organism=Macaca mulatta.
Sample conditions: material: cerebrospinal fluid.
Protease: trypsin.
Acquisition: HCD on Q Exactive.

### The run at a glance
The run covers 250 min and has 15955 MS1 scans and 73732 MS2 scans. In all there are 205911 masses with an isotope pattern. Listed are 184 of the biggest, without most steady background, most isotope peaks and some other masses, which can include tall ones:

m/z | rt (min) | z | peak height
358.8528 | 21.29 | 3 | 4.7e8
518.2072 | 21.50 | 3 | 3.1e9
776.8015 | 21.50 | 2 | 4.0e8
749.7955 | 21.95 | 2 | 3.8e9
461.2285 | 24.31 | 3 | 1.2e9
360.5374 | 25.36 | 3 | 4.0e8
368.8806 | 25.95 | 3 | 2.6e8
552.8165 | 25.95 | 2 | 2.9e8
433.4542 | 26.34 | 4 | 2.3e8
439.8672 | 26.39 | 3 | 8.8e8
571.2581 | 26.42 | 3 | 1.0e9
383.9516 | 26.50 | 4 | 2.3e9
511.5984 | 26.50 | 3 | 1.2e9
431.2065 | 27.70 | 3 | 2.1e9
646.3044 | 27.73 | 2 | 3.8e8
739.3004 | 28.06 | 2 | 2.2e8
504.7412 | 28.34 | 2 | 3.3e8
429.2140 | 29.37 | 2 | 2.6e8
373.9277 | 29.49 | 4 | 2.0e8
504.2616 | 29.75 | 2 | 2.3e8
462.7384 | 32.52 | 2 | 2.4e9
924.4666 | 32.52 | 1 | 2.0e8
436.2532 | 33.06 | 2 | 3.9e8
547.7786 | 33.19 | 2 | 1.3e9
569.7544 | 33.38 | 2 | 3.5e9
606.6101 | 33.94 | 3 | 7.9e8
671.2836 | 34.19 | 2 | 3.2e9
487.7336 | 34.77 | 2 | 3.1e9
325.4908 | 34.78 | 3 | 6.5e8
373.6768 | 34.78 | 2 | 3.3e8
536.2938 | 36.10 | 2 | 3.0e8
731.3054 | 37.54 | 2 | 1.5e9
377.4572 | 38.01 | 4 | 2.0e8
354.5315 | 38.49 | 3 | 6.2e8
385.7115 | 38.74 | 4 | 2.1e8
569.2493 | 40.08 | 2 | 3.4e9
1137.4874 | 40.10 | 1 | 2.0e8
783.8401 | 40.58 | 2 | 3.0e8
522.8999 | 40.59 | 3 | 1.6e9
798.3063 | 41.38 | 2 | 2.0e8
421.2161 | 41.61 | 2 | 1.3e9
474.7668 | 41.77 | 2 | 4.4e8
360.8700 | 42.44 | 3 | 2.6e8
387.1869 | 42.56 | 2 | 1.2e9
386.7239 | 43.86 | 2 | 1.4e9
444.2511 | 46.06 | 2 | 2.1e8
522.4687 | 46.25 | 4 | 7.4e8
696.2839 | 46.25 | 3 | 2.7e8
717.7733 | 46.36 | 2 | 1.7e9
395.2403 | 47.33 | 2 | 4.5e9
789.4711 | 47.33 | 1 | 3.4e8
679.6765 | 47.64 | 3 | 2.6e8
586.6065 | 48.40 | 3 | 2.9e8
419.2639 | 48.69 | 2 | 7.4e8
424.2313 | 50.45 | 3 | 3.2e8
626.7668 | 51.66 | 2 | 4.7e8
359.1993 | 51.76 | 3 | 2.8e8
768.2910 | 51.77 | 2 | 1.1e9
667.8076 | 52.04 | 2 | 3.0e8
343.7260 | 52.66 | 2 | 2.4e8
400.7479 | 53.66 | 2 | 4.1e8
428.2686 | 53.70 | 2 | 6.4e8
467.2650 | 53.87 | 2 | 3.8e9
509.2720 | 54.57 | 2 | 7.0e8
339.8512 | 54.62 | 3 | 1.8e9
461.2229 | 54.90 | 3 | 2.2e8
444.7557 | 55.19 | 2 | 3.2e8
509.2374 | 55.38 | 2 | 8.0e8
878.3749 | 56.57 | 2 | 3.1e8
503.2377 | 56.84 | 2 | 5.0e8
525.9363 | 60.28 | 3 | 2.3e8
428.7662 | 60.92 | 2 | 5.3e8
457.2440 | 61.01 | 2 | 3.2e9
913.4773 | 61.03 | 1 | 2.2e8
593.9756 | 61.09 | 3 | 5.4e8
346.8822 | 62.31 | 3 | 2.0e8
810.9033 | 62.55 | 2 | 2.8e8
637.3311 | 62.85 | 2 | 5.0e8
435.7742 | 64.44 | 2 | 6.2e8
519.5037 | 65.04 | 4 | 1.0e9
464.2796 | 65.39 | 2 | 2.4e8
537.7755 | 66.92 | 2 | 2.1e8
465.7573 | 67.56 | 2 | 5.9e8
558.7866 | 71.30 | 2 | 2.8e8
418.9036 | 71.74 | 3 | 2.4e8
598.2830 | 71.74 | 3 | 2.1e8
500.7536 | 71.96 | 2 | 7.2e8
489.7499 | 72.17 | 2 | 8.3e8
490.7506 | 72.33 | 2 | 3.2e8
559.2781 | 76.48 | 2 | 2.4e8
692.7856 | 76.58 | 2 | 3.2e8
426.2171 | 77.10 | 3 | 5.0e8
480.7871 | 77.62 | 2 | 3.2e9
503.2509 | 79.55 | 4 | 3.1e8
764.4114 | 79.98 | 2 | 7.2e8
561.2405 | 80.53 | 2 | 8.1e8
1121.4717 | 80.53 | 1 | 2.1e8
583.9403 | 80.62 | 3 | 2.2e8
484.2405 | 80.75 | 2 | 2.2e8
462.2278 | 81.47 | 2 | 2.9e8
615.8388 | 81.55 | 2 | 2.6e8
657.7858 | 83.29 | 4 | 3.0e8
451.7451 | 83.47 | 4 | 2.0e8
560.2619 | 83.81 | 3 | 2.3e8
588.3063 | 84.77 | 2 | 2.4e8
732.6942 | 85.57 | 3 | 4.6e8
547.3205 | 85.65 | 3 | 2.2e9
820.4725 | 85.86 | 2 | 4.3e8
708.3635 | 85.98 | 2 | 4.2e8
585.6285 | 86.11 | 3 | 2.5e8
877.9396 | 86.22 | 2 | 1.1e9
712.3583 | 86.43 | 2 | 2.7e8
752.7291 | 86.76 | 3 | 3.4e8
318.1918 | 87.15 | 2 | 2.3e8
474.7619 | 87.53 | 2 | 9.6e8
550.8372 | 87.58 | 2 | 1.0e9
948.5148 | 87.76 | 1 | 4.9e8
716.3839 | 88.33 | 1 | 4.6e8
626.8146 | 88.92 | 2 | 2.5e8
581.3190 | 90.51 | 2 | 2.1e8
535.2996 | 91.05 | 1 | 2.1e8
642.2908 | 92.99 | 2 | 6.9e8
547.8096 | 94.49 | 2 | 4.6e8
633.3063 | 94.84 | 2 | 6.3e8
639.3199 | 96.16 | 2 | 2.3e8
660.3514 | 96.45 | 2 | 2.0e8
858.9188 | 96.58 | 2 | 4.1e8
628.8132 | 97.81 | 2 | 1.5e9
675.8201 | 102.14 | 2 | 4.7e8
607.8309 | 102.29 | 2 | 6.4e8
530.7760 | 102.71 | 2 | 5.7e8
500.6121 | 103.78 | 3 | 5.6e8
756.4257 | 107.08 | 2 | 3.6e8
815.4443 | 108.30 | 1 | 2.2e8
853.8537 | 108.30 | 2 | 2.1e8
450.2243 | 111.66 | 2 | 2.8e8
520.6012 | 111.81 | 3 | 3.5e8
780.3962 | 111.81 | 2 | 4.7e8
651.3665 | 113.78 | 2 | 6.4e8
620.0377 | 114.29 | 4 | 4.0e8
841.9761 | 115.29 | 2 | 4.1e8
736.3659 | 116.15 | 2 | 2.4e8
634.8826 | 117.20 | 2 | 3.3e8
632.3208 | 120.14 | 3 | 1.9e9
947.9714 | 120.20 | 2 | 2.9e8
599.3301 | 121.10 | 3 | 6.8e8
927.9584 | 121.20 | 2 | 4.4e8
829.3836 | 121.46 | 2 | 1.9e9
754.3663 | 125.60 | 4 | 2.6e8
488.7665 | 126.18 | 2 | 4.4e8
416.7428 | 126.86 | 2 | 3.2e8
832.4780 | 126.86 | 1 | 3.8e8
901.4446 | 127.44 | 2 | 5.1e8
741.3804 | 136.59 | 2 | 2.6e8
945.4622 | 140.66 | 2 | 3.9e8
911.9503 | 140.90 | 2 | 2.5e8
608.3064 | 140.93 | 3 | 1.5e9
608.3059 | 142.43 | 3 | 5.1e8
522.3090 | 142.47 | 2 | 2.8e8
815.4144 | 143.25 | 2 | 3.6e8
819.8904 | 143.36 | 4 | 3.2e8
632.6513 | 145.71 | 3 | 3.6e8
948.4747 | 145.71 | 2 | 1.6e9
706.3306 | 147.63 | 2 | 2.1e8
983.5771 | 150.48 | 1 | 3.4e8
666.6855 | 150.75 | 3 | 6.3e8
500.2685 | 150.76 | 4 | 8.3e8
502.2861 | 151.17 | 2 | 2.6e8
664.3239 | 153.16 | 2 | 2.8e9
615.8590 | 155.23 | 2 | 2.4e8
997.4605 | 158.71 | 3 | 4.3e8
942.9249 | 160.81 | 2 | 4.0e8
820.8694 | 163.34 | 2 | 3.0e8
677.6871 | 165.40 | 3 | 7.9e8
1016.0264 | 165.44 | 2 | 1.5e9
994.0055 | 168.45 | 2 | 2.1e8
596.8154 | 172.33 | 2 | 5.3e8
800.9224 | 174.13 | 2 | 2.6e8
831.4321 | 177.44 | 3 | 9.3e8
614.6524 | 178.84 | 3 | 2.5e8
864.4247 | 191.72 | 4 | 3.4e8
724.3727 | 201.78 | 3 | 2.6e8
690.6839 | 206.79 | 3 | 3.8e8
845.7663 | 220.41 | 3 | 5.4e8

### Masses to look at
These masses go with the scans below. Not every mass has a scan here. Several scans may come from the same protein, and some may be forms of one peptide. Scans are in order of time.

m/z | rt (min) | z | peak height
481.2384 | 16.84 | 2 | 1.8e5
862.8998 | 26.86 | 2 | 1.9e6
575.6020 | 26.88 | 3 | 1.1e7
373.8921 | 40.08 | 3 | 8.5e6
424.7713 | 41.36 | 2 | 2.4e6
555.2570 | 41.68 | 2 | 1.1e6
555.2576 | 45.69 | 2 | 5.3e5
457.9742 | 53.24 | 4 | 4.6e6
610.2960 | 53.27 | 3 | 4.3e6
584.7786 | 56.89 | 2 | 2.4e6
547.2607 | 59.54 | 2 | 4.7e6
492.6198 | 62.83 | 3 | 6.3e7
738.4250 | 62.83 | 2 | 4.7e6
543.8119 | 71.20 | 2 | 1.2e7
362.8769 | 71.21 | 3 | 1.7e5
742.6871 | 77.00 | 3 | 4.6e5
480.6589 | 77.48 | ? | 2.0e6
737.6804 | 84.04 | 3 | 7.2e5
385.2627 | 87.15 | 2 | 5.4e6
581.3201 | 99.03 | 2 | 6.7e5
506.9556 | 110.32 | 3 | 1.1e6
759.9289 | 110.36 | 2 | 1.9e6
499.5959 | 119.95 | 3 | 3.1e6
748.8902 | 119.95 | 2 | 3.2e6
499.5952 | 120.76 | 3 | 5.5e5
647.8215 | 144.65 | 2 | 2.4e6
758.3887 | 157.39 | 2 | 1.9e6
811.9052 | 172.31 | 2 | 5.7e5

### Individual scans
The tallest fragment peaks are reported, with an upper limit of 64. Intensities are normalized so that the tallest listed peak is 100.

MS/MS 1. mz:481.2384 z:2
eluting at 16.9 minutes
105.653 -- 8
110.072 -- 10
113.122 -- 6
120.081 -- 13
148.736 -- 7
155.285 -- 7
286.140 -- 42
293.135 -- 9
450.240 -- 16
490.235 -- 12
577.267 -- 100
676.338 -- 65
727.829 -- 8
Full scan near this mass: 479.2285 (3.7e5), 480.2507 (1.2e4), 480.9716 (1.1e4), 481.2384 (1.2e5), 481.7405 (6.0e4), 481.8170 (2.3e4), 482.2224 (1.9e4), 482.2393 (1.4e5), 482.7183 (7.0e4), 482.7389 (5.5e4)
Peaks accounted for: 490.235 is y4, 577.267 is y5, 676.338 is y6, 286.140 is b3
Candidate peptides:
- GDIVSSNNR: highly likely, 90%

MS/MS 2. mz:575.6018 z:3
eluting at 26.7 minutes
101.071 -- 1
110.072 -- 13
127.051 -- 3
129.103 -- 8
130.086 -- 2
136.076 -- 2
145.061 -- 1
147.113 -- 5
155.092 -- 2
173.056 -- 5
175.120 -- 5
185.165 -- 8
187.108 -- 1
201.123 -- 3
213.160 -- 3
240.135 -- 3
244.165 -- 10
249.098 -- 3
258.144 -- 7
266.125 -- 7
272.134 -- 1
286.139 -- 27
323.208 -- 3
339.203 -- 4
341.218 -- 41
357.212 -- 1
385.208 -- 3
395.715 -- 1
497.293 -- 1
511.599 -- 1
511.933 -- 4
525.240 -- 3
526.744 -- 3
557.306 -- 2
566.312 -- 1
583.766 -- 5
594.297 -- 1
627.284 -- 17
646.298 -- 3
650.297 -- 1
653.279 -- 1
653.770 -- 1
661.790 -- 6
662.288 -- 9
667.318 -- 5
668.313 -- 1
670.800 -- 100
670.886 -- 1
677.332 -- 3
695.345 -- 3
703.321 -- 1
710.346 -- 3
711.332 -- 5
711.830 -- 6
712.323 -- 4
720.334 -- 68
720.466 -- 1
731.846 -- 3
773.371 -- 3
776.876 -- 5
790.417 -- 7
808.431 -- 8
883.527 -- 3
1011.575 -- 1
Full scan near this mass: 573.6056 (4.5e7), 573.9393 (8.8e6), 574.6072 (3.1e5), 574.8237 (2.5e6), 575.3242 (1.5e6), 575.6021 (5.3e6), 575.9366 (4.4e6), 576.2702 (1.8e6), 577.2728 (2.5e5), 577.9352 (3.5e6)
Peaks accounted for: 175.120 is y1, 667.318 is y5, 526.744 is y8^2, 583.766 is y9^2, 627.284 is y10^2, 670.800 is y11^2, 720.334 is y12^2, 776.876 is y13^2, 173.056 is b2, 286.139 is b3, 385.208 is b4, 272.134 is y2-17, 661.790 is y11-18^2, 662.288 is y11-17^2, 711.332 is y12-18^2, 145.061 is a2, 258.144 is a3, 357.212 is a4, 185.165 is internal-IV-28, 187.108 is internal-VS, 213.160 is internal-IV, 136.076 is immonium Y, 711.830 is y12-18^2+i
Candidate peptides:
- GDIVSSNNRDNTYNR: almost certain, 99%

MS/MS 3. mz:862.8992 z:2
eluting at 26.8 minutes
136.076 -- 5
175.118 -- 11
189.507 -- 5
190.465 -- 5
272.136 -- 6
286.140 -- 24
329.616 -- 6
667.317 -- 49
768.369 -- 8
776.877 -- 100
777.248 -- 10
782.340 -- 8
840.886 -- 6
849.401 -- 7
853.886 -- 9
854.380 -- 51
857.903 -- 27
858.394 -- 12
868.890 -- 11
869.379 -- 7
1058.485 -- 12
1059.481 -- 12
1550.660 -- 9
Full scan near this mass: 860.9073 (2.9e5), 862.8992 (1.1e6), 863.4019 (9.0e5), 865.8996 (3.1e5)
The same neutral mass as scan 2, in a different charge state and at about the same time. The peaks in common include that scan's b3, y1, y5 and y13^2.
Peaks accounted for: 175.118 is y1, 667.317 is y5, 782.340 is y6, 776.877 is y13^2, 286.140 is b3, 1058.485 is b10, 1550.660 is b14, 272.136 is y2-17, 768.369 is y13-17^2, 853.886 is p-18^2, 854.380 is p-17^2, 136.076 is immonium Y, 1059.481 is b10+i
Candidate peptides:
- GDIVSSNNRDNTYNR: highly likely, 90%

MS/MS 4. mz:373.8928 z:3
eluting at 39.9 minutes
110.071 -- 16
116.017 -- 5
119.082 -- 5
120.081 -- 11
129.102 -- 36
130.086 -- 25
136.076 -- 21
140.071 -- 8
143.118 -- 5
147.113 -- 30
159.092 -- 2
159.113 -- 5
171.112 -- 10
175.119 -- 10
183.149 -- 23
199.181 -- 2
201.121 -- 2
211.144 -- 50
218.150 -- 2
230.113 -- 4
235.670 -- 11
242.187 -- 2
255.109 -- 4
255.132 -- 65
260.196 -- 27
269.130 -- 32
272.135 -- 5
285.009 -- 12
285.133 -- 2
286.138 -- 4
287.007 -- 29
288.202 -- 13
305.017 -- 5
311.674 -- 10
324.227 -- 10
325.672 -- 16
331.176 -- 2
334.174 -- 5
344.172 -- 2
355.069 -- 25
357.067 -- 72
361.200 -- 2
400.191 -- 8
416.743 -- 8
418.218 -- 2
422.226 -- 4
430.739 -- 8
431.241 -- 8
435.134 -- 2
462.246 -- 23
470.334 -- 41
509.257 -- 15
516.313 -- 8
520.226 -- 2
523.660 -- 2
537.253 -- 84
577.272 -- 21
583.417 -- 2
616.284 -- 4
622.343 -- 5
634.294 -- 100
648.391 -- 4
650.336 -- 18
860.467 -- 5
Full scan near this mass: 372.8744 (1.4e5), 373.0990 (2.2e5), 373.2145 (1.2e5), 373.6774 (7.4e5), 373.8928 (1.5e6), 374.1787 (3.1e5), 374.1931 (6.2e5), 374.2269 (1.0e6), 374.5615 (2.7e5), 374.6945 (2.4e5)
Peaks accounted for: 147.113 is y1, 260.196 is y2, 470.334 is y4, 235.670 is y4^2, 583.417 is y5, 272.135 is b2, 400.191 is b3, 537.253 is b4, 269.130 is b4^2, 650.336 is b5, 325.672 is b5^2, 860.467 is b7, 430.739 is b7^2, 129.102 is y1-18, 130.086 is y1-17, 242.187 is y2-18, 255.109 is b2-17, 520.226 is b4-17, 422.226 is b7-17^2, 509.257 is a4, 622.343 is a5, 324.227 is internal-LPL, 110.071 is immonium H, 431.241 is b7^2+i
Candidate peptides:
- DRQHLPLIK: almost certain, 99%

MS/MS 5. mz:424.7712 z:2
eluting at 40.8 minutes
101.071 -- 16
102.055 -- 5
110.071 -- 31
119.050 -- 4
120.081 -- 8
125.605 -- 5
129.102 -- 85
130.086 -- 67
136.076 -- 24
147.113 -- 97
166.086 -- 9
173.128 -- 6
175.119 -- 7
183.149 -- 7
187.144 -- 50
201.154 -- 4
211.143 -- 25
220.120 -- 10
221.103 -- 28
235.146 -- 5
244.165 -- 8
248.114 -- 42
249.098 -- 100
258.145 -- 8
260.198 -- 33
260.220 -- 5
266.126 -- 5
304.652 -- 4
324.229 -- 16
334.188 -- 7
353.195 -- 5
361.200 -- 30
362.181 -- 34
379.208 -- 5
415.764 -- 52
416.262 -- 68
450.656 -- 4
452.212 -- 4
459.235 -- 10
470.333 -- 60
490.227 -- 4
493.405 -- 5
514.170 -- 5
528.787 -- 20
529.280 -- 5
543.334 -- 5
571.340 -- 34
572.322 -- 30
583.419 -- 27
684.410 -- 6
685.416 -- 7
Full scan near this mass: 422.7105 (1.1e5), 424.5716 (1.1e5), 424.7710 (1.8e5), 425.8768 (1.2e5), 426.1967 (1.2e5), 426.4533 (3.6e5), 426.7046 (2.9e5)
Peaks accounted for: 147.113 is y1, 260.198 is y2, 470.333 is y4, 583.419 is y5, 266.126 is b2, 379.208 is b3, 129.102 is y1-18, 130.086 is y1-17, 248.114 is b2-18, 249.098 is b2-17, 361.200 is b3-18, 362.181 is b3-17, 459.235 is b4-17, 571.340 is b5-18, 572.322 is b5-17, 684.410 is b6-18, 101.071 is a1, 415.764 is p-18^2, 416.262 is p-17^2, 183.149 is internal-LP-28, 211.143 is internal-LP, 324.229 is internal-LPL, 110.071 is immonium H
Candidate peptides:
- QHLPLIK: about even, 45%

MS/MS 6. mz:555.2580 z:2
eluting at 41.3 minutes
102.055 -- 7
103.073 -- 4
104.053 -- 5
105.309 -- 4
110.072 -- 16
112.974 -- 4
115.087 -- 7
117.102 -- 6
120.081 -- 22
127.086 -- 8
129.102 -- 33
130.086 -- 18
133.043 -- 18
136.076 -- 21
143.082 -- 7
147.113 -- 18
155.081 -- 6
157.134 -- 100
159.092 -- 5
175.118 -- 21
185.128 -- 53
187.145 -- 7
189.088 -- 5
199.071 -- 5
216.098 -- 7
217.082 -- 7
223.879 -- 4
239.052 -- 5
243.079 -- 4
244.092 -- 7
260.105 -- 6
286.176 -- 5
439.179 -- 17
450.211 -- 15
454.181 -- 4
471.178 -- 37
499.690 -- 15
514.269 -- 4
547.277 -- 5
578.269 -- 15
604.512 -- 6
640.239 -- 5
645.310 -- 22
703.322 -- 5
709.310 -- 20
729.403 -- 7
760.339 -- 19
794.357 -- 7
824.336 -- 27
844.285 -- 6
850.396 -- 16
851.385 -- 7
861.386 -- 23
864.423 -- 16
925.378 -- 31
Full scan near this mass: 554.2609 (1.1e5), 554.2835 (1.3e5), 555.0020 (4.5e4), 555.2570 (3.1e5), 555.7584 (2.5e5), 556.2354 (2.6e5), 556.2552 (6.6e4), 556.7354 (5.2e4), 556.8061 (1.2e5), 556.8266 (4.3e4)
Peaks accounted for: 175.118 is y1, 450.211 is y3, 578.269 is y4, 709.310 is y5, 824.336 is y6, 925.378 is y7, 185.128 is b2, 286.176 is b3, 514.269 is y4-64, 645.310 is y5-64, 760.339 is y6-64, 861.386 is y7-64, 157.134 is a2, 104.053 is immonium M
Candidate peptides:
- ALTDMQQM(ox)R: almost certain, 99%

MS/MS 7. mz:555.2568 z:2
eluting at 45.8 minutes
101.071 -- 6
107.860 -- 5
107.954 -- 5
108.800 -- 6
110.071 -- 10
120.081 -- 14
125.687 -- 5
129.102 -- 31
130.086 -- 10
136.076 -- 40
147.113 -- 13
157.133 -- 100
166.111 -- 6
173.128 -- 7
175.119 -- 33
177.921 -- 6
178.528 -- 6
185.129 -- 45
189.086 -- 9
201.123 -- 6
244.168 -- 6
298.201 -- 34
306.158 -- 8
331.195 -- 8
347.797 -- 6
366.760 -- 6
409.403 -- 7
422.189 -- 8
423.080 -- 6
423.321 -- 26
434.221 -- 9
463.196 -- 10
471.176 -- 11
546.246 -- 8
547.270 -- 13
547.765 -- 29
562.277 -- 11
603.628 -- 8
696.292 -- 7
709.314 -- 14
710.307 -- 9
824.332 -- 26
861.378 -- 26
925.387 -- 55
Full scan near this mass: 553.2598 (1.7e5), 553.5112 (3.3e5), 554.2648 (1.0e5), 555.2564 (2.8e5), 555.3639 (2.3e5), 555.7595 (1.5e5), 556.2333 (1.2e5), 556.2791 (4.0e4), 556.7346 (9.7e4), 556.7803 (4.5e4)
The same precursor as scan 6, but 5 min later. A modification may sit on another residue here, which would move the fragments between the two sites. Recurring here: that scan's b2, y1, y5, y6 and y7.
Peaks accounted for: 175.119 is y1, 306.158 is y2, 434.221 is y3, 562.277 is y4, 709.314 is y5, 824.332 is y6, 925.387 is y7, 463.196 is y7^2, 185.129 is b2, 157.133 is a2, 546.246 is p-18^2, 101.071 is immonium Q
Candidate peptides:
- ALTDM(ox)QQMR: almost certain, 99%

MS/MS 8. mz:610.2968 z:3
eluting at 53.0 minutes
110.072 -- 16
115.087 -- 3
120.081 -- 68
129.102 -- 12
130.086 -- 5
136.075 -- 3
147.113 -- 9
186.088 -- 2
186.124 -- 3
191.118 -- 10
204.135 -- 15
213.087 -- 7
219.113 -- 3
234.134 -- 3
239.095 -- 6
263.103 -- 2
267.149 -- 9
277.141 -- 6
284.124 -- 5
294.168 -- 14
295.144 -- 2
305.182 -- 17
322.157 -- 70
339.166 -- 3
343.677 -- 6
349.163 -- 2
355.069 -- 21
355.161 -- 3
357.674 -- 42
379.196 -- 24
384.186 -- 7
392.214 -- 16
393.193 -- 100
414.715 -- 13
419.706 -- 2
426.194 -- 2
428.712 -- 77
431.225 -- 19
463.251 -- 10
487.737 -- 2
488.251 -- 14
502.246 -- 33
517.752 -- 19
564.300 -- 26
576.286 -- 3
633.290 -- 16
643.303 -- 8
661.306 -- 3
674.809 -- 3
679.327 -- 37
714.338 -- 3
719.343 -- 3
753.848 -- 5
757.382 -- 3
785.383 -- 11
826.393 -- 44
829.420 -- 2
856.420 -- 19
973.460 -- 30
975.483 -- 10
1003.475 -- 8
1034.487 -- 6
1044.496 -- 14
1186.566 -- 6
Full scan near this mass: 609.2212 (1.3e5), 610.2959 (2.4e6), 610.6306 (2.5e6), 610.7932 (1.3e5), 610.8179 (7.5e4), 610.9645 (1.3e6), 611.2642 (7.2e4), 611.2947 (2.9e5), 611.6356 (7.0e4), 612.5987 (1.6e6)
Peaks accounted for: 147.113 is y1, 204.135 is y2, 305.182 is y3, 392.214 is y4, 463.251 is y5, 564.300 is y6, 679.327 is y7, 826.393 is y8, 973.460 is y9, 1044.496 is y10, 1186.566 is y12, 294.168 is b2, 431.225 is b3, 643.303 is b5, 322.157 is b5^2, 714.338 is b6, 357.674 is b6^2, 785.383 is b7, 393.193 is b7^2, 856.420 is b8, 428.712 is b8^2, 1003.475 is b9, 502.246 is b9^2, 633.290 is b11^2, 719.343 is b13^2, 129.102 is y1-18, 130.086 is y1-17, 186.124 is y2-18, 661.306 is y7-18, 277.141 is b2-17, 349.163 is b6-17^2, 384.186 is b7-18^2, 419.706 is b8-18^2, 674.809 is b12-18^2, 753.848 is b14-18^2, 757.382 is a7, 975.483 is a9, 191.118 is internal-AF-28, 213.087 is internal-PD, 219.113 is internal-AF, 263.103 is internal-FD, 267.149 is internal-FF-28, 284.124 is internal-PDA, 295.144 is internal-FF, 355.161 is internal-PDAA, 426.194 is internal-PDAAA, 110.072 is immonium H, 120.081 is immonium F
Candidate peptides:
- HRHPDAAAFFDTASTGK: almost certain, 99%

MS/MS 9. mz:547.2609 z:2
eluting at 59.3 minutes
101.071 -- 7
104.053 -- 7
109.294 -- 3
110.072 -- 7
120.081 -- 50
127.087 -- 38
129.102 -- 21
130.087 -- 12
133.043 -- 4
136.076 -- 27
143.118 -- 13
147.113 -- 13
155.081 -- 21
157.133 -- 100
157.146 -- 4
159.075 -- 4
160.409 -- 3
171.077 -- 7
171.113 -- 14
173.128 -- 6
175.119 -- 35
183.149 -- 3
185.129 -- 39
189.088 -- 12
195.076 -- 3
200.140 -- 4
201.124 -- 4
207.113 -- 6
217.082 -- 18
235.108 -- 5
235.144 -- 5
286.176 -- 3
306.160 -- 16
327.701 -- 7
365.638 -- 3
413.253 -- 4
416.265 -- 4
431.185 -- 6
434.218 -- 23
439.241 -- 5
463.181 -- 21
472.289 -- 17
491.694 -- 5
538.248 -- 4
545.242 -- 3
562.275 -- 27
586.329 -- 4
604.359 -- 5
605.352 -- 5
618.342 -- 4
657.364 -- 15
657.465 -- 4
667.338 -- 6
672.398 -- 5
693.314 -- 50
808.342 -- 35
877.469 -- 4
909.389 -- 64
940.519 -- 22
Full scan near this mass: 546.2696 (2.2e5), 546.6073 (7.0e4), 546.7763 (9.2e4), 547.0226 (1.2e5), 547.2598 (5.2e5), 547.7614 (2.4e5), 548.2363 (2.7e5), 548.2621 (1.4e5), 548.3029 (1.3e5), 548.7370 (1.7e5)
Compared with scan 7, this peptide measures about 15.99 Da lighter. Shared peaks include that scan's b2, y1, y2, y3 and y4. Shifted by that mass: scan 7's y5 to 693.314, y6 to 808.342, y7 to 909.389.
Peaks accounted for: 175.119 is y1, 306.160 is y2, 434.218 is y3, 562.275 is y4, 693.314 is y5, 808.342 is y6, 909.389 is y7, 185.129 is b2, 286.176 is b3, 157.133 is a2, 538.248 is p-18^2, 189.088 is internal-TD-28, 217.082 is internal-TD, 101.071 is immonium Q, 104.053 is immonium M
Candidate peptides:
- ALTDMQQMR: almost certain, 99%

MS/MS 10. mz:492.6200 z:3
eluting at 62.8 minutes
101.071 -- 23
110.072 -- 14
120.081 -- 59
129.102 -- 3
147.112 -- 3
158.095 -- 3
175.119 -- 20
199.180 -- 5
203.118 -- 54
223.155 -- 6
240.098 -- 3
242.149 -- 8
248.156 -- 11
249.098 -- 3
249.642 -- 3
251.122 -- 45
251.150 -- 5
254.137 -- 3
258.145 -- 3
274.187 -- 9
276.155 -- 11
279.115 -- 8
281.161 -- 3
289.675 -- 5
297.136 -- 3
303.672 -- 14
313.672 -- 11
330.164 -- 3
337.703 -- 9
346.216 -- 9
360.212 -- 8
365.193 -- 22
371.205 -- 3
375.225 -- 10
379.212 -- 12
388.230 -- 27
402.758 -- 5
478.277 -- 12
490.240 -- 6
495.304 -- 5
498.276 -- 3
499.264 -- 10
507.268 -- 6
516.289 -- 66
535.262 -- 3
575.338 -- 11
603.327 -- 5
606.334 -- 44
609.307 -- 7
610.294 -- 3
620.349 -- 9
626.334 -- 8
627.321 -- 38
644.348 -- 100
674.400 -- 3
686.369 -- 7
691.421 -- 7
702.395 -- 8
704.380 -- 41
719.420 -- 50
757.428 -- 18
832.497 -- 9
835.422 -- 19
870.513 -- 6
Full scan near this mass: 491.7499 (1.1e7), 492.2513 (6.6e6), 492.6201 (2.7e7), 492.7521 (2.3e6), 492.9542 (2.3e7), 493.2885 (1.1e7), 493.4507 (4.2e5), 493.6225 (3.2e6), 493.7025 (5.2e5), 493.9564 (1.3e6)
Peaks accounted for: 175.119 is y1, 274.187 is y2, 388.230 is y3, 516.289 is y4, 644.348 is y5, 757.428 is y6, 870.513 is y7, 365.193 is b3, 478.277 is b4, 606.334 is b5, 303.672 is b5^2, 719.420 is b6, 360.212 is b6^2, 832.497 is b7, 158.095 is y1-17, 371.205 is y3-17, 498.276 is y4-18, 499.264 is y4-17, 627.321 is y5-17, 702.395 is b6-17, 691.421 is a6, 223.155 is internal-HI-28, 242.149 is internal-IQ, 251.150 is internal-HI, 379.212 is internal-QHI, 507.268 is internal-QHIQ, 101.071 is immonium Q, 110.072 is immonium H
Candidate peptides:
- VQHIQLLQQNVR: almost certain, 99%
Probably co-isolated: FMETVVEK (2+), giving 147.112 is y1, 276.155 is y2, 279.115 is b2, 375.225 is y3, 575.338 is y5, 704.380 is y6, 835.422 is y7

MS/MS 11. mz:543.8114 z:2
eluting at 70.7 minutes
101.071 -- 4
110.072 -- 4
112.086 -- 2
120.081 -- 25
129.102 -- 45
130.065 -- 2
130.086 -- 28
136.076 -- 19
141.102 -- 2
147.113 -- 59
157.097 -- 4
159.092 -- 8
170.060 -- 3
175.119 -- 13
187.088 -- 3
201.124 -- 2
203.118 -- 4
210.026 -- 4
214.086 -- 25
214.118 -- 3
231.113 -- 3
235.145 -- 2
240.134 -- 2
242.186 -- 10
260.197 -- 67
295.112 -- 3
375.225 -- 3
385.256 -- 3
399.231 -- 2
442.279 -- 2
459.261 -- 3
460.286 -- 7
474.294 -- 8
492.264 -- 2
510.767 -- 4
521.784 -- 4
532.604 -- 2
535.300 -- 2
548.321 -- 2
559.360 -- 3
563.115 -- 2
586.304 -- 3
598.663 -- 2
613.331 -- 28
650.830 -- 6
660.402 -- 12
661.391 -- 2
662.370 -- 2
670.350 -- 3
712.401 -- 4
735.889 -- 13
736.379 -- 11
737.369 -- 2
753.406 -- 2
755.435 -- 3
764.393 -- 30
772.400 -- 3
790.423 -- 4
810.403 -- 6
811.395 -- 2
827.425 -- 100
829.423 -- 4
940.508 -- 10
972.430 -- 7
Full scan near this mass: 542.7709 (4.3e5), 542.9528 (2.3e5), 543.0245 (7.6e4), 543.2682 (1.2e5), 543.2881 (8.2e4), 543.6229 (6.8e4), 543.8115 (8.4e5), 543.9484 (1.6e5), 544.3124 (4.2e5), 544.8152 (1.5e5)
Peaks accounted for: 147.113 is y1, 260.197 is y2, 375.225 is y3, 474.294 is y4, 399.231 is b3, 613.331 is b5, 712.401 is b6, 827.425 is b7, 940.508 is b8, 129.102 is y1-18, 130.086 is y1-17, 242.186 is y2-18, 810.403 is b7-17, 535.300 is p-17^2, 112.086 is immonium R-17
Candidate peptides:
- RLEVDVDIK: almost certain, 99%

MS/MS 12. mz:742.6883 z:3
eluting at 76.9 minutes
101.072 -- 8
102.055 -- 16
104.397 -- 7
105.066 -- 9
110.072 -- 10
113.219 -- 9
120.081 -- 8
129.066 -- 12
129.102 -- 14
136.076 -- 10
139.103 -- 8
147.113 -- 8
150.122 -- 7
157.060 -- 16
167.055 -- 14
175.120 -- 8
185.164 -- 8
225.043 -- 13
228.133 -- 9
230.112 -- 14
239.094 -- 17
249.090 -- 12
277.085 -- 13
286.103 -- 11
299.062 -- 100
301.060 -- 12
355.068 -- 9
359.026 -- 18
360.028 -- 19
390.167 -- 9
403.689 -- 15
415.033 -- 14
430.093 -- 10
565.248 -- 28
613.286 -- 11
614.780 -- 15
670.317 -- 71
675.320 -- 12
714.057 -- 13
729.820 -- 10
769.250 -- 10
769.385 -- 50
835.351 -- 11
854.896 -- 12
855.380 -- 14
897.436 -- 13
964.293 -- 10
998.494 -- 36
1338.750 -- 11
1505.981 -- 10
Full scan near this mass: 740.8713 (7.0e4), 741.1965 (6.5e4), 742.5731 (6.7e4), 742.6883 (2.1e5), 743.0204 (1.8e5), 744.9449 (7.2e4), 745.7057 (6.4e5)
Peaks accounted for: 175.120 is y1, 613.286 is y5, 670.317 is y6, 769.385 is y7, 897.436 is y8, 998.494 is y9, 277.085 is b2, 390.167 is b3, 675.320 is b5, 565.248 is b10^2, 614.780 is b11^2, 249.090 is a2, 101.072 is immonium Q, 102.055 is immonium E, 136.076 is immonium Y
Candidate peptides:
- M(ox)ELERPGGNEVTQVGSTSYR: almost certain, 99%

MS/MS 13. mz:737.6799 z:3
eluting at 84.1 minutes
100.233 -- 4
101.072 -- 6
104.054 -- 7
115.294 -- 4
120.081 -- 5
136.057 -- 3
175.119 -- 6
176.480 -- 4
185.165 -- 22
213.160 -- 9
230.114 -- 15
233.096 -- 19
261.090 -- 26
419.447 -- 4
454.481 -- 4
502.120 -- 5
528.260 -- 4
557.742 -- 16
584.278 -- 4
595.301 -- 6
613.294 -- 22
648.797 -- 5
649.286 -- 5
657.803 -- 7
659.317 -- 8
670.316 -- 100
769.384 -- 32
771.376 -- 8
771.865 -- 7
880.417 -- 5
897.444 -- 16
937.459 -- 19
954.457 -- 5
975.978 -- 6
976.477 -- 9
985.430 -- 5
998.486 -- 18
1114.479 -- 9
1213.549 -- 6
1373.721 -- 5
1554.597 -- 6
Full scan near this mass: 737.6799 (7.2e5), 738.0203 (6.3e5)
Against scan 12, this peptide measures about 15.03 Da lighter. The peaks in common include scan 12's y1, y5, y6, y7, y8 and y9. Moved by the same mass, divided by the ion's charge: scan 12's b10^2 to 557.742.
Peaks accounted for: 175.119 is y1, 613.294 is y5, 670.316 is y6, 769.384 is y7, 897.444 is y8, 998.486 is y9, 975.978 is y18^2, 261.090 is b2, 659.317 is b5, 985.430 is b9, 1114.479 is b10, 557.742 is b10^2, 1213.549 is b11, 657.803 is b12^2, 880.417 is y8-17, 648.797 is b12-18^2, 649.286 is b12-17^2, 233.096 is a2, 230.114 is internal-TQ, 101.072 is immonium Q, 104.054 is immonium M, 976.477 is y18^2+i
Candidate peptides:
- MELERPGGN(deam)EVTQVGSTSYR: highly likely, 95%

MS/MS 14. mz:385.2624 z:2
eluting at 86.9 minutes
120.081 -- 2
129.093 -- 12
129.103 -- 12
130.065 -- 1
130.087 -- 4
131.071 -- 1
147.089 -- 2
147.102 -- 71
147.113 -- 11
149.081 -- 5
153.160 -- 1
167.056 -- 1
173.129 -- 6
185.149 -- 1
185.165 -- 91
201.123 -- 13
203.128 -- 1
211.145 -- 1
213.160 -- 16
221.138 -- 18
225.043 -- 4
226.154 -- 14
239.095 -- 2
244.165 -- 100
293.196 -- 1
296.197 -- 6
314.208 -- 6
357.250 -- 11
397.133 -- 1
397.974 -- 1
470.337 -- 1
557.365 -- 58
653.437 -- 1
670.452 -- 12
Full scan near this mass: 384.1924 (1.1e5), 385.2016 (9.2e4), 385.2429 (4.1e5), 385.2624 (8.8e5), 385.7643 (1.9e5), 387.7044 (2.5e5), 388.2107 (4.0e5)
Peaks accounted for: 147.113 is y1, 244.165 is y2, 357.250 is y3, 470.337 is y4, 557.365 is y5, 670.452 is y6, 213.160 is b2, 129.103 is y1-18, 130.087 is y1-17, 226.154 is y2-18, 185.165 is a2, 173.129 is internal-IS-28, 201.123 is internal-IS, 211.145 is internal-LP, 296.197 is internal-ISL-18, 314.208 is internal-ISL
Candidate peptides:
- VISLLPK: almost certain, 99%

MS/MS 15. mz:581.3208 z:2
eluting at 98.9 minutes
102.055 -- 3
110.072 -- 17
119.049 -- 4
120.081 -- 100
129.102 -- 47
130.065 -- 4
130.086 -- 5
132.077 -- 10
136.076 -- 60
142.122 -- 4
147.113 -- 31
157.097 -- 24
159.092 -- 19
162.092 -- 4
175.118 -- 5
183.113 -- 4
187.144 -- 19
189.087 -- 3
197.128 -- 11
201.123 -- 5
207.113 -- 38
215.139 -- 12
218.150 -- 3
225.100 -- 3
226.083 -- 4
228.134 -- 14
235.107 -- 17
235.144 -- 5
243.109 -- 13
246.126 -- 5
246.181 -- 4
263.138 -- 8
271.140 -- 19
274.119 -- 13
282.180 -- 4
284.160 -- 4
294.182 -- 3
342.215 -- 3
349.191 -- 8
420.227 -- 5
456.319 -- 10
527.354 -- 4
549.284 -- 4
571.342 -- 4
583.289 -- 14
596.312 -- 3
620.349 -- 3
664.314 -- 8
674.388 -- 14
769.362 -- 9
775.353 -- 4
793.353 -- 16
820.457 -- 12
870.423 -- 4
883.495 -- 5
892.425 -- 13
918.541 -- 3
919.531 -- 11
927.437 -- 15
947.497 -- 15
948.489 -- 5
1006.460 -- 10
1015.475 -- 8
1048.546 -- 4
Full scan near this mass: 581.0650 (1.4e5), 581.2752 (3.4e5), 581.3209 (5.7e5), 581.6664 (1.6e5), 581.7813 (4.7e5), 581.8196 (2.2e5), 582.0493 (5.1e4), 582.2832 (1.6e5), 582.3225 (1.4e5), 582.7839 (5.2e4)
Peaks accounted for: 147.113 is y1, 246.181 is y2, 456.319 is y4, 527.354 is y5, 674.388 is y6, 947.497 is y8, 1048.546 is y9, 215.139 is b2, 129.102 is y1-18, 130.086 is y1-17, 197.128 is b2-18, 284.160 is b3-18, 187.144 is a2, 159.092 is immonium W
Candidate peptides:
- ITSWM(ox)APIVK: almost certain, 99%

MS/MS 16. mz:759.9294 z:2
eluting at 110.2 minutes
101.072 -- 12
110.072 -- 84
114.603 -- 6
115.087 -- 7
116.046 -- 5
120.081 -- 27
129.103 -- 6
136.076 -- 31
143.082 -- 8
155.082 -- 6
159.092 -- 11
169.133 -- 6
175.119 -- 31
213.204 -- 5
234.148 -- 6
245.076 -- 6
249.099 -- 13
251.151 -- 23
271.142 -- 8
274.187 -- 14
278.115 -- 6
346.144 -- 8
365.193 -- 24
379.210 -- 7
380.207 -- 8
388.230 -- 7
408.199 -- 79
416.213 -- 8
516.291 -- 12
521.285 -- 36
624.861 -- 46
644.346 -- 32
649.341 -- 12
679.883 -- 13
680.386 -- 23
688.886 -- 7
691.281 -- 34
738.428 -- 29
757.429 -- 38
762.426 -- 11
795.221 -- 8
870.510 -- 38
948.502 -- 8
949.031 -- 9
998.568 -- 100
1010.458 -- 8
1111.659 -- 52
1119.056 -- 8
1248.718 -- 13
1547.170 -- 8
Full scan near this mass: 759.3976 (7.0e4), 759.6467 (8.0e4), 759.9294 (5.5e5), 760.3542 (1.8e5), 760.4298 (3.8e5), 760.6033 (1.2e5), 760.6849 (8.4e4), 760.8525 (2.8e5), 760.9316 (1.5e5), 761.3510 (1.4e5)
Against scan 10, this peptide measures about 43.01 Da heavier. The peaks in common include that scan's y1, y2, y3, y4, y5, y6 and y7. Moved by the same mass: scan 10's b3 to 408.199, b4 to 521.285, b5 to 649.341, b6 to 762.426.
Peaks accounted for: 175.119 is y1, 274.187 is y2, 388.230 is y3, 516.291 is y4, 644.346 is y5, 757.429 is y6, 870.510 is y7, 998.568 is y8, 1111.659 is y9, 1248.718 is y10, 624.861 is y10^2, 688.886 is y11^2, 143.082 is b1, 271.142 is b2, 408.199 is b3, 521.285 is b4, 649.341 is b5, 762.426 is b6, 680.386 is y11-17^2, 115.087 is a1, 380.207 is a3, 251.151 is internal-HI, 379.210 is internal-QHI, 101.072 is immonium Q, 110.072 is immonium H
Candidate peptides:
- (carb)-VQHIQLLQQNVR: highly likely, 90%

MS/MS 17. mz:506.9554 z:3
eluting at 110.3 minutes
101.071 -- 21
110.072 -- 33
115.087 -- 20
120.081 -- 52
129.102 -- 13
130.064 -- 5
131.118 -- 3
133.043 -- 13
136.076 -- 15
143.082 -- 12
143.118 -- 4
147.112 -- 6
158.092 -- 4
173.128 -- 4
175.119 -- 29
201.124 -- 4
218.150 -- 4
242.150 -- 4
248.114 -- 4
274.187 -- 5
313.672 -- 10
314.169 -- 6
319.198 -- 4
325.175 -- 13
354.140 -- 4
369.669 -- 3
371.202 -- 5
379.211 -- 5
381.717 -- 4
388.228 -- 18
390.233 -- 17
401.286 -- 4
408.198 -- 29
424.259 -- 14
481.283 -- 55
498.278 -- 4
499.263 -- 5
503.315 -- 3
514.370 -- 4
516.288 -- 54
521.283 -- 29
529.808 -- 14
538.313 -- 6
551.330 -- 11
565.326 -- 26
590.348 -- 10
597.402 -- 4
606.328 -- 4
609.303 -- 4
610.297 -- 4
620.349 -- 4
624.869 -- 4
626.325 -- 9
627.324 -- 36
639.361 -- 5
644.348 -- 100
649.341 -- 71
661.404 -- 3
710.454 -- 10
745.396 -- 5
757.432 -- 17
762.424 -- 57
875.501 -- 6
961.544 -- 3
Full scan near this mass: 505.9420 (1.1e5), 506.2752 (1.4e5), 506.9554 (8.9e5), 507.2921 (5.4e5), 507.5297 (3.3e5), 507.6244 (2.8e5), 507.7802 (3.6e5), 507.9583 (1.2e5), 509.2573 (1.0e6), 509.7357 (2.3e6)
Same neutral mass as scan 16, in a different charge state and at about the same time. The peaks in common include scan 16's b6, y1, y2, y3, y4, y5, y6 and y10^2.
Peaks accounted for: 175.119 is y1, 274.187 is y2, 388.228 is y3, 516.288 is y4, 644.348 is y5, 757.432 is y6, 624.869 is y10^2, 143.082 is b1, 408.198 is b3, 521.283 is b4, 649.341 is b5, 325.175 is b5^2, 762.424 is b6, 381.717 is b6^2, 875.501 is b7, 158.092 is y1-17, 371.202 is y3-17, 498.278 is y4-18, 499.263 is y4-17, 627.324 is y5-17, 745.396 is b6-17, 115.087 is a1, 242.150 is internal-IQ, 379.211 is internal-QHI, 101.071 is immonium Q, 110.072 is immonium H
Candidate peptides:
- (carb)-VQHIQLLQQNVR: highly likely, 85%

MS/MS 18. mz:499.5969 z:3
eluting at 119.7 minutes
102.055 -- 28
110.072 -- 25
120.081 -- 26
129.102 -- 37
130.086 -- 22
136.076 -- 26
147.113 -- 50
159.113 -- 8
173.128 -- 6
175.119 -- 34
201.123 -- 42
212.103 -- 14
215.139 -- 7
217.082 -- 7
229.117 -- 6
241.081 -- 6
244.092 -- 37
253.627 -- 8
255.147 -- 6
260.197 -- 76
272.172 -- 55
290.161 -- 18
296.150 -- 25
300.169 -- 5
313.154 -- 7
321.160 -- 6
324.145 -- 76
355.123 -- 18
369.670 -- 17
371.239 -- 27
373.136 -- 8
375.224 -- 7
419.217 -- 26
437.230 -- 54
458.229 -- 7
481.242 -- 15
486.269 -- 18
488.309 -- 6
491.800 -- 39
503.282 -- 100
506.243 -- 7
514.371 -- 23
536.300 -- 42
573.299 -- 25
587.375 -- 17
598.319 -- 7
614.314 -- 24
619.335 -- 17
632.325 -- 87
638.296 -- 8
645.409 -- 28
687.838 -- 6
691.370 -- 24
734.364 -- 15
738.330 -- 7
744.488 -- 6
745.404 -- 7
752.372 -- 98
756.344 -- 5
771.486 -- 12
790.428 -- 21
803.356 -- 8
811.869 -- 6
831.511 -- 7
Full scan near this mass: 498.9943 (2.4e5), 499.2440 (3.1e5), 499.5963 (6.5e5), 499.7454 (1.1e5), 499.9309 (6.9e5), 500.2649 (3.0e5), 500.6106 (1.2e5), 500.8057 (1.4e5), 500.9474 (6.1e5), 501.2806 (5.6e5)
Peaks accounted for: 147.113 is y1, 260.197 is y2, 375.224 is y3, 503.282 is y5, 632.325 is y6, 745.404 is y7, 481.242 is y9^2, 324.145 is b2, 437.230 is b3, 536.300 is b4, 752.372 is b6, 129.102 is y1-18, 130.086 is y1-17, 614.314 is y6-18, 419.217 is b3-18, 619.335 is b5-18, 734.364 is b6-18, 296.150 is a2, 173.128 is internal-VT-28, 201.123 is internal-VT, 217.082 is internal-TD, 229.117 is internal-DI, 244.092 is internal-GAD, 300.169 is internal-WL, 373.136 is internal-EGAD, 102.055 is immonium E, 110.072 is immonium H
Candidate peptides:
- HWLVTDIEGADLK: almost certain, 99%

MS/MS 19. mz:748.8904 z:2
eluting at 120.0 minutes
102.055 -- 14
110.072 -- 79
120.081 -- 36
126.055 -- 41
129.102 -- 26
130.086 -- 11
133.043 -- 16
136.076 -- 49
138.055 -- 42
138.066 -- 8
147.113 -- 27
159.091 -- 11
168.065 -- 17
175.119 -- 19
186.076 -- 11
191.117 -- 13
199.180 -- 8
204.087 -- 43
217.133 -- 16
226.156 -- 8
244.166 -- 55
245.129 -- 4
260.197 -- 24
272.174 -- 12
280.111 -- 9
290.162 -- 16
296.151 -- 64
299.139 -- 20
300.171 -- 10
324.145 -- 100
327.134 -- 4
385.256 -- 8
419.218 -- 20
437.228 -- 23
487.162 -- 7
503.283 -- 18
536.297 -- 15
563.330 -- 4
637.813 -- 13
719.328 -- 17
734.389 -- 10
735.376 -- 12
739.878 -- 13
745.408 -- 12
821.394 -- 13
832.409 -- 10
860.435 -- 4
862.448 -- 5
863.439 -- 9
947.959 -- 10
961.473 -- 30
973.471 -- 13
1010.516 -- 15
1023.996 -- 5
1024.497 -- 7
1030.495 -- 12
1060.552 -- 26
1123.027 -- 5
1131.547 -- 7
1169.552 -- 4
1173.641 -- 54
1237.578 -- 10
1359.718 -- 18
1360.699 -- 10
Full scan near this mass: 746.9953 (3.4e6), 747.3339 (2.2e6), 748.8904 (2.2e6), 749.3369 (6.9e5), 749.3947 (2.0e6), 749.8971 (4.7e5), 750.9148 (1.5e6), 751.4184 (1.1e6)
The same neutral mass as scan 18, at another charge and at about the same time. Recurring here: that scan's b2, b3, b4, y1, y2, y5 and y7.
Peaks accounted for: 147.113 is y1, 260.197 is y2, 503.283 is y5, 745.408 is y7, 860.435 is y8, 1060.552 is y10, 1173.641 is y11, 1359.718 is y12, 324.145 is b2, 437.228 is b3, 536.297 is b4, 1237.578 is b11, 129.102 is y1-18, 130.086 is y1-17, 419.218 is b3-18, 296.151 is a2, 739.878 is p-18^2, 272.174 is internal-WL-28, 300.171 is internal-WL, 102.055 is immonium E, 110.072 is immonium H, 159.091 is immonium W
Candidate peptides:
- HWLVTDIEGADLK: almost certain, 99%

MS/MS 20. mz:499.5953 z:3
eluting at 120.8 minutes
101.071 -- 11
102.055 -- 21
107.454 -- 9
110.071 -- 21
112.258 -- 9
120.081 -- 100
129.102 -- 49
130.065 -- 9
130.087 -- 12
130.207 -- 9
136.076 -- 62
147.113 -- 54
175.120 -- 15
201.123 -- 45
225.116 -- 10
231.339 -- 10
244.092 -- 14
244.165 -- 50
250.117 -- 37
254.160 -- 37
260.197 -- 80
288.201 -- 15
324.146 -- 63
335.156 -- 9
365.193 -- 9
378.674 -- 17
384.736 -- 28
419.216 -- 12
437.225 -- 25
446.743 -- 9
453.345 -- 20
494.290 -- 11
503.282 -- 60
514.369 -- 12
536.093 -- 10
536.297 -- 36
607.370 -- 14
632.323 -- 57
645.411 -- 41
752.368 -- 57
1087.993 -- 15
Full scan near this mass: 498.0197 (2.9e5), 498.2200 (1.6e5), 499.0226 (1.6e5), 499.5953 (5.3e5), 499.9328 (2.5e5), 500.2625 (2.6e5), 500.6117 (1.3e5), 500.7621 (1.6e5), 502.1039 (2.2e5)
Same neutral mass as scan 19, at another charge. Recurring here: that scan's b2, b3, b4, y1, y2 and y5.
Peaks accounted for: 147.113 is y1, 260.197 is y2, 503.282 is y5, 632.323 is y6, 324.146 is b2, 437.225 is b3, 536.297 is b4, 752.368 is b6, 129.102 is y1-18, 130.087 is y1-17, 419.216 is b3-18, 201.123 is internal-VT, 244.092 is internal-GAD, 102.055 is immonium E, 110.071 is immonium H
Candidate peptides:
- HWLVTDIEGADLK: almost certain, 99%

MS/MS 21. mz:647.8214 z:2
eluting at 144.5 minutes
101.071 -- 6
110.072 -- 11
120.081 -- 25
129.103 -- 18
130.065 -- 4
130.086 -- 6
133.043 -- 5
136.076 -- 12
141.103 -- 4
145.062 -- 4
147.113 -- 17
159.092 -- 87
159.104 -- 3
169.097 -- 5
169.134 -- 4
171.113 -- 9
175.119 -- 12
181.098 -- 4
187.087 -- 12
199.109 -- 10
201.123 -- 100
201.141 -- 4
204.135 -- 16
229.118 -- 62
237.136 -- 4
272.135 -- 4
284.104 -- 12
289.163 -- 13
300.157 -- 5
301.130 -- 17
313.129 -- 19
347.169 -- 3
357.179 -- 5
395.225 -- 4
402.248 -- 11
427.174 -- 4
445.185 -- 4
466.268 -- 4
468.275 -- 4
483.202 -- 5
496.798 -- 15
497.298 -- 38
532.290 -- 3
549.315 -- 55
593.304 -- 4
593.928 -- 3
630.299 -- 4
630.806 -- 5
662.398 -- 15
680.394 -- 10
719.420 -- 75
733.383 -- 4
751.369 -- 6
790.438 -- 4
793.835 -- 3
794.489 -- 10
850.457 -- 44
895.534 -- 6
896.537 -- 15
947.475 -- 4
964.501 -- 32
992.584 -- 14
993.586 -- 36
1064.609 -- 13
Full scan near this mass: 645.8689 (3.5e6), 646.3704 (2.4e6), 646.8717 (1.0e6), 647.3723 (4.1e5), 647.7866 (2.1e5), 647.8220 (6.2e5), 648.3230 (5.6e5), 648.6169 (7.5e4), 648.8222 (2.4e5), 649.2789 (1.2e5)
Peaks accounted for: 175.119 is y1, 289.163 is y2, 402.248 is y3, 549.315 is y4, 662.398 is y5, 719.420 is y6, 850.457 is y7, 964.501 is y8, 145.062 is b2, 445.185 is b4, 272.135 is y2-17, 532.290 is y4-17, 947.475 is y8-17, 313.129 is b3-18, 427.174 is b4-18, 171.113 is internal-GI, 301.130 is internal-WN, 120.081 is immonium F, 159.092 is immonium W
Candidate peptides:
- GSWNMGIFLNR: almost certain, 99%

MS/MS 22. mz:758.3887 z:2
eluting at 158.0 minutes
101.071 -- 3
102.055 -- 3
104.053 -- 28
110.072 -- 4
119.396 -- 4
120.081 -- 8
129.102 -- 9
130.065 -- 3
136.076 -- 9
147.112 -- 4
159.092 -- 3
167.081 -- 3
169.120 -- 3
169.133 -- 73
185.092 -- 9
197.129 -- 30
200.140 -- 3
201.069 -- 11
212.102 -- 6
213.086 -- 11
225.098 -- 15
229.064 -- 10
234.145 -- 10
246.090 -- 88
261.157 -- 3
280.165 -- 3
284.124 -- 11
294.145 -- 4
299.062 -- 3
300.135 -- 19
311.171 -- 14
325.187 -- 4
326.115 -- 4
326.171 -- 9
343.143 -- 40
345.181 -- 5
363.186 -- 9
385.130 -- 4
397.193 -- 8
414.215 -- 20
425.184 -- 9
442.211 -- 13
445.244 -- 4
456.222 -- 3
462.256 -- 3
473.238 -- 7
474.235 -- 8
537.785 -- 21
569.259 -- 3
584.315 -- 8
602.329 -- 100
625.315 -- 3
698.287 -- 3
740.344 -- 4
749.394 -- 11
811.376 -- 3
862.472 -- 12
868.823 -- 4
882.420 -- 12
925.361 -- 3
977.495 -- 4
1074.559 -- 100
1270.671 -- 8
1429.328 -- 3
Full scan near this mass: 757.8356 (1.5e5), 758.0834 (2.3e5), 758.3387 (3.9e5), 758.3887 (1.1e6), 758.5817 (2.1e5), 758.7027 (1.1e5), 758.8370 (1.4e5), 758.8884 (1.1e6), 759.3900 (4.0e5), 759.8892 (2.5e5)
Peaks accounted for: 147.112 is y1, 602.329 is y5, 749.394 is y6, 862.472 is y7, 1074.559 is y9, 537.785 is y9^2, 1270.671 is y11, 246.090 is b2, 343.143 is b3, 442.211 is b4, 129.102 is y1-18, 229.064 is b2-17, 326.115 is b3-17, 425.184 is b4-17, 414.215 is a4, 169.133 is internal-PV-28, 185.092 is internal-PD-28, 197.129 is internal-PV, 212.102 is internal-NP, 213.086 is internal-PD, 261.157 is internal-LF, 311.171 is internal-NPV, 326.171 is internal-PDL, 456.222 is internal-FPPN, 473.238 is internal-PDLF, 104.053 is immonium M, 120.081 is immonium F
Candidate peptides:
- MNPVPDLFPPNFK: almost certain, 99%

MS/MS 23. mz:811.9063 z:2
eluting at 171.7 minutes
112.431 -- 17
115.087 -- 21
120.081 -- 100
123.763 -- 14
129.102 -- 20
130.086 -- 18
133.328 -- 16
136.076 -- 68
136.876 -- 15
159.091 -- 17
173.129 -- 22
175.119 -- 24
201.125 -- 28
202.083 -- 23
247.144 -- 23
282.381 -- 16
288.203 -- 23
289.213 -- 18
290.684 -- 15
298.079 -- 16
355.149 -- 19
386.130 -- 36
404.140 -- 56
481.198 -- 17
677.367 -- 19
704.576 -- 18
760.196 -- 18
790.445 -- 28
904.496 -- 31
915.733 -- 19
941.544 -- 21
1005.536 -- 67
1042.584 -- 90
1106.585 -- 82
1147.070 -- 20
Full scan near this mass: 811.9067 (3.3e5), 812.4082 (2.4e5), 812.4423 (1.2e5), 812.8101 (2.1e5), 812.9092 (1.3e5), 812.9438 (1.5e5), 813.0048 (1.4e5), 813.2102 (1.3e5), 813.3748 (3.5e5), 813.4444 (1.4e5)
Peaks accounted for: 175.119 is y1, 288.203 is y2, 677.367 is y5, 790.445 is y6, 904.496 is y7, 1005.536 is y8, 1106.585 is y9, 404.140 is b4, 941.544 is y8-64, 1042.584 is y9-64, 386.130 is b4-18
Candidate peptides:
- DSNSLTTNIM(ox)EILR: almost certain, 99%

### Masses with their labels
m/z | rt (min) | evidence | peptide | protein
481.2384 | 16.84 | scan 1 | GDIVSSNNR | FGA
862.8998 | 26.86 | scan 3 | GDIVSSNNRDNTYNR | FGA
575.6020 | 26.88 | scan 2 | GDIVSSNNRDNTYNR | FGA
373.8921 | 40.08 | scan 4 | DRQHLPLIK | FGA
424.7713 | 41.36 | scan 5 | QHLPLIK (only a guess) | FGA, if the peptide is right
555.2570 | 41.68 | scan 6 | ALTDMQQM(ox)R | FGA
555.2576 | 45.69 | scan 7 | ALTDM(ox)QQMR | FGA
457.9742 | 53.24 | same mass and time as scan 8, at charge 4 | HRHPDAAAFFDTASTGK | FGA
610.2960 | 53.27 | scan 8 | HRHPDAAAFFDTASTGK | FGA
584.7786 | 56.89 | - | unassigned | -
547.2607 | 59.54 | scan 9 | ALTDMQQMR | FGA
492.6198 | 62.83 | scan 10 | VQHIQLLQQNVR | FGA
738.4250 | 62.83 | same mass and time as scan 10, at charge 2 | VQHIQLLQQNVR | FGA
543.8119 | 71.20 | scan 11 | RLEVDVDIK | FGA
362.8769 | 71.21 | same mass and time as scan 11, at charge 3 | RLEVDVDIK | FGA
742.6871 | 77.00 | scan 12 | M(ox)ELERPGGNEVTQVGSTSYR | FGA
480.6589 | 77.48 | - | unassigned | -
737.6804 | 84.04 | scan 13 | MELERPGGN(deam)EVTQVGSTSYR | FGA
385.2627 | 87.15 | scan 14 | VISLLPK | PEBP4
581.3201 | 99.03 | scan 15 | ITSWM(ox)APIVK | PEBP4
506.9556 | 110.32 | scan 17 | (carb)-VQHIQLLQQNVR | FGA
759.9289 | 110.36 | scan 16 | (carb)-VQHIQLLQQNVR | FGA
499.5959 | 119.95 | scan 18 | HWLVTDIEGADLK | PEBP4
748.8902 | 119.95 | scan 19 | HWLVTDIEGADLK | PEBP4
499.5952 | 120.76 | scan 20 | HWLVTDIEGADLK | PEBP4
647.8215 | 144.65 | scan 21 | GSWNMGIFLNR | PEBP4
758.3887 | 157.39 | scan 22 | MNPVPDLFPPNFK | FGA
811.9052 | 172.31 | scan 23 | DSNSLTTNIM(ox)EILR | FGA

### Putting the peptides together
- Scans 1, 2, 3, 4, 6, 7, 8, 9, 10, 11, 12, 13, 16, 17, 22 and 23: 10 peptides of Fibrinogen alpha chain (FGA, F6UZ60). These scans cover residues 128-156, 176-187, 195-203, 244-265, 277-305 and 573-589 of its 928 residues. Scan 5 may belong here too.
- Scans 14, 15, 18, 19, 20 and 21: 4 peptides of Phosphatidylethanolamine binding protein 4 (PEBP4, F6S0N0). These scans cover residues 71-80, 112-124, 161-167 and 173-183 of its 223 residues.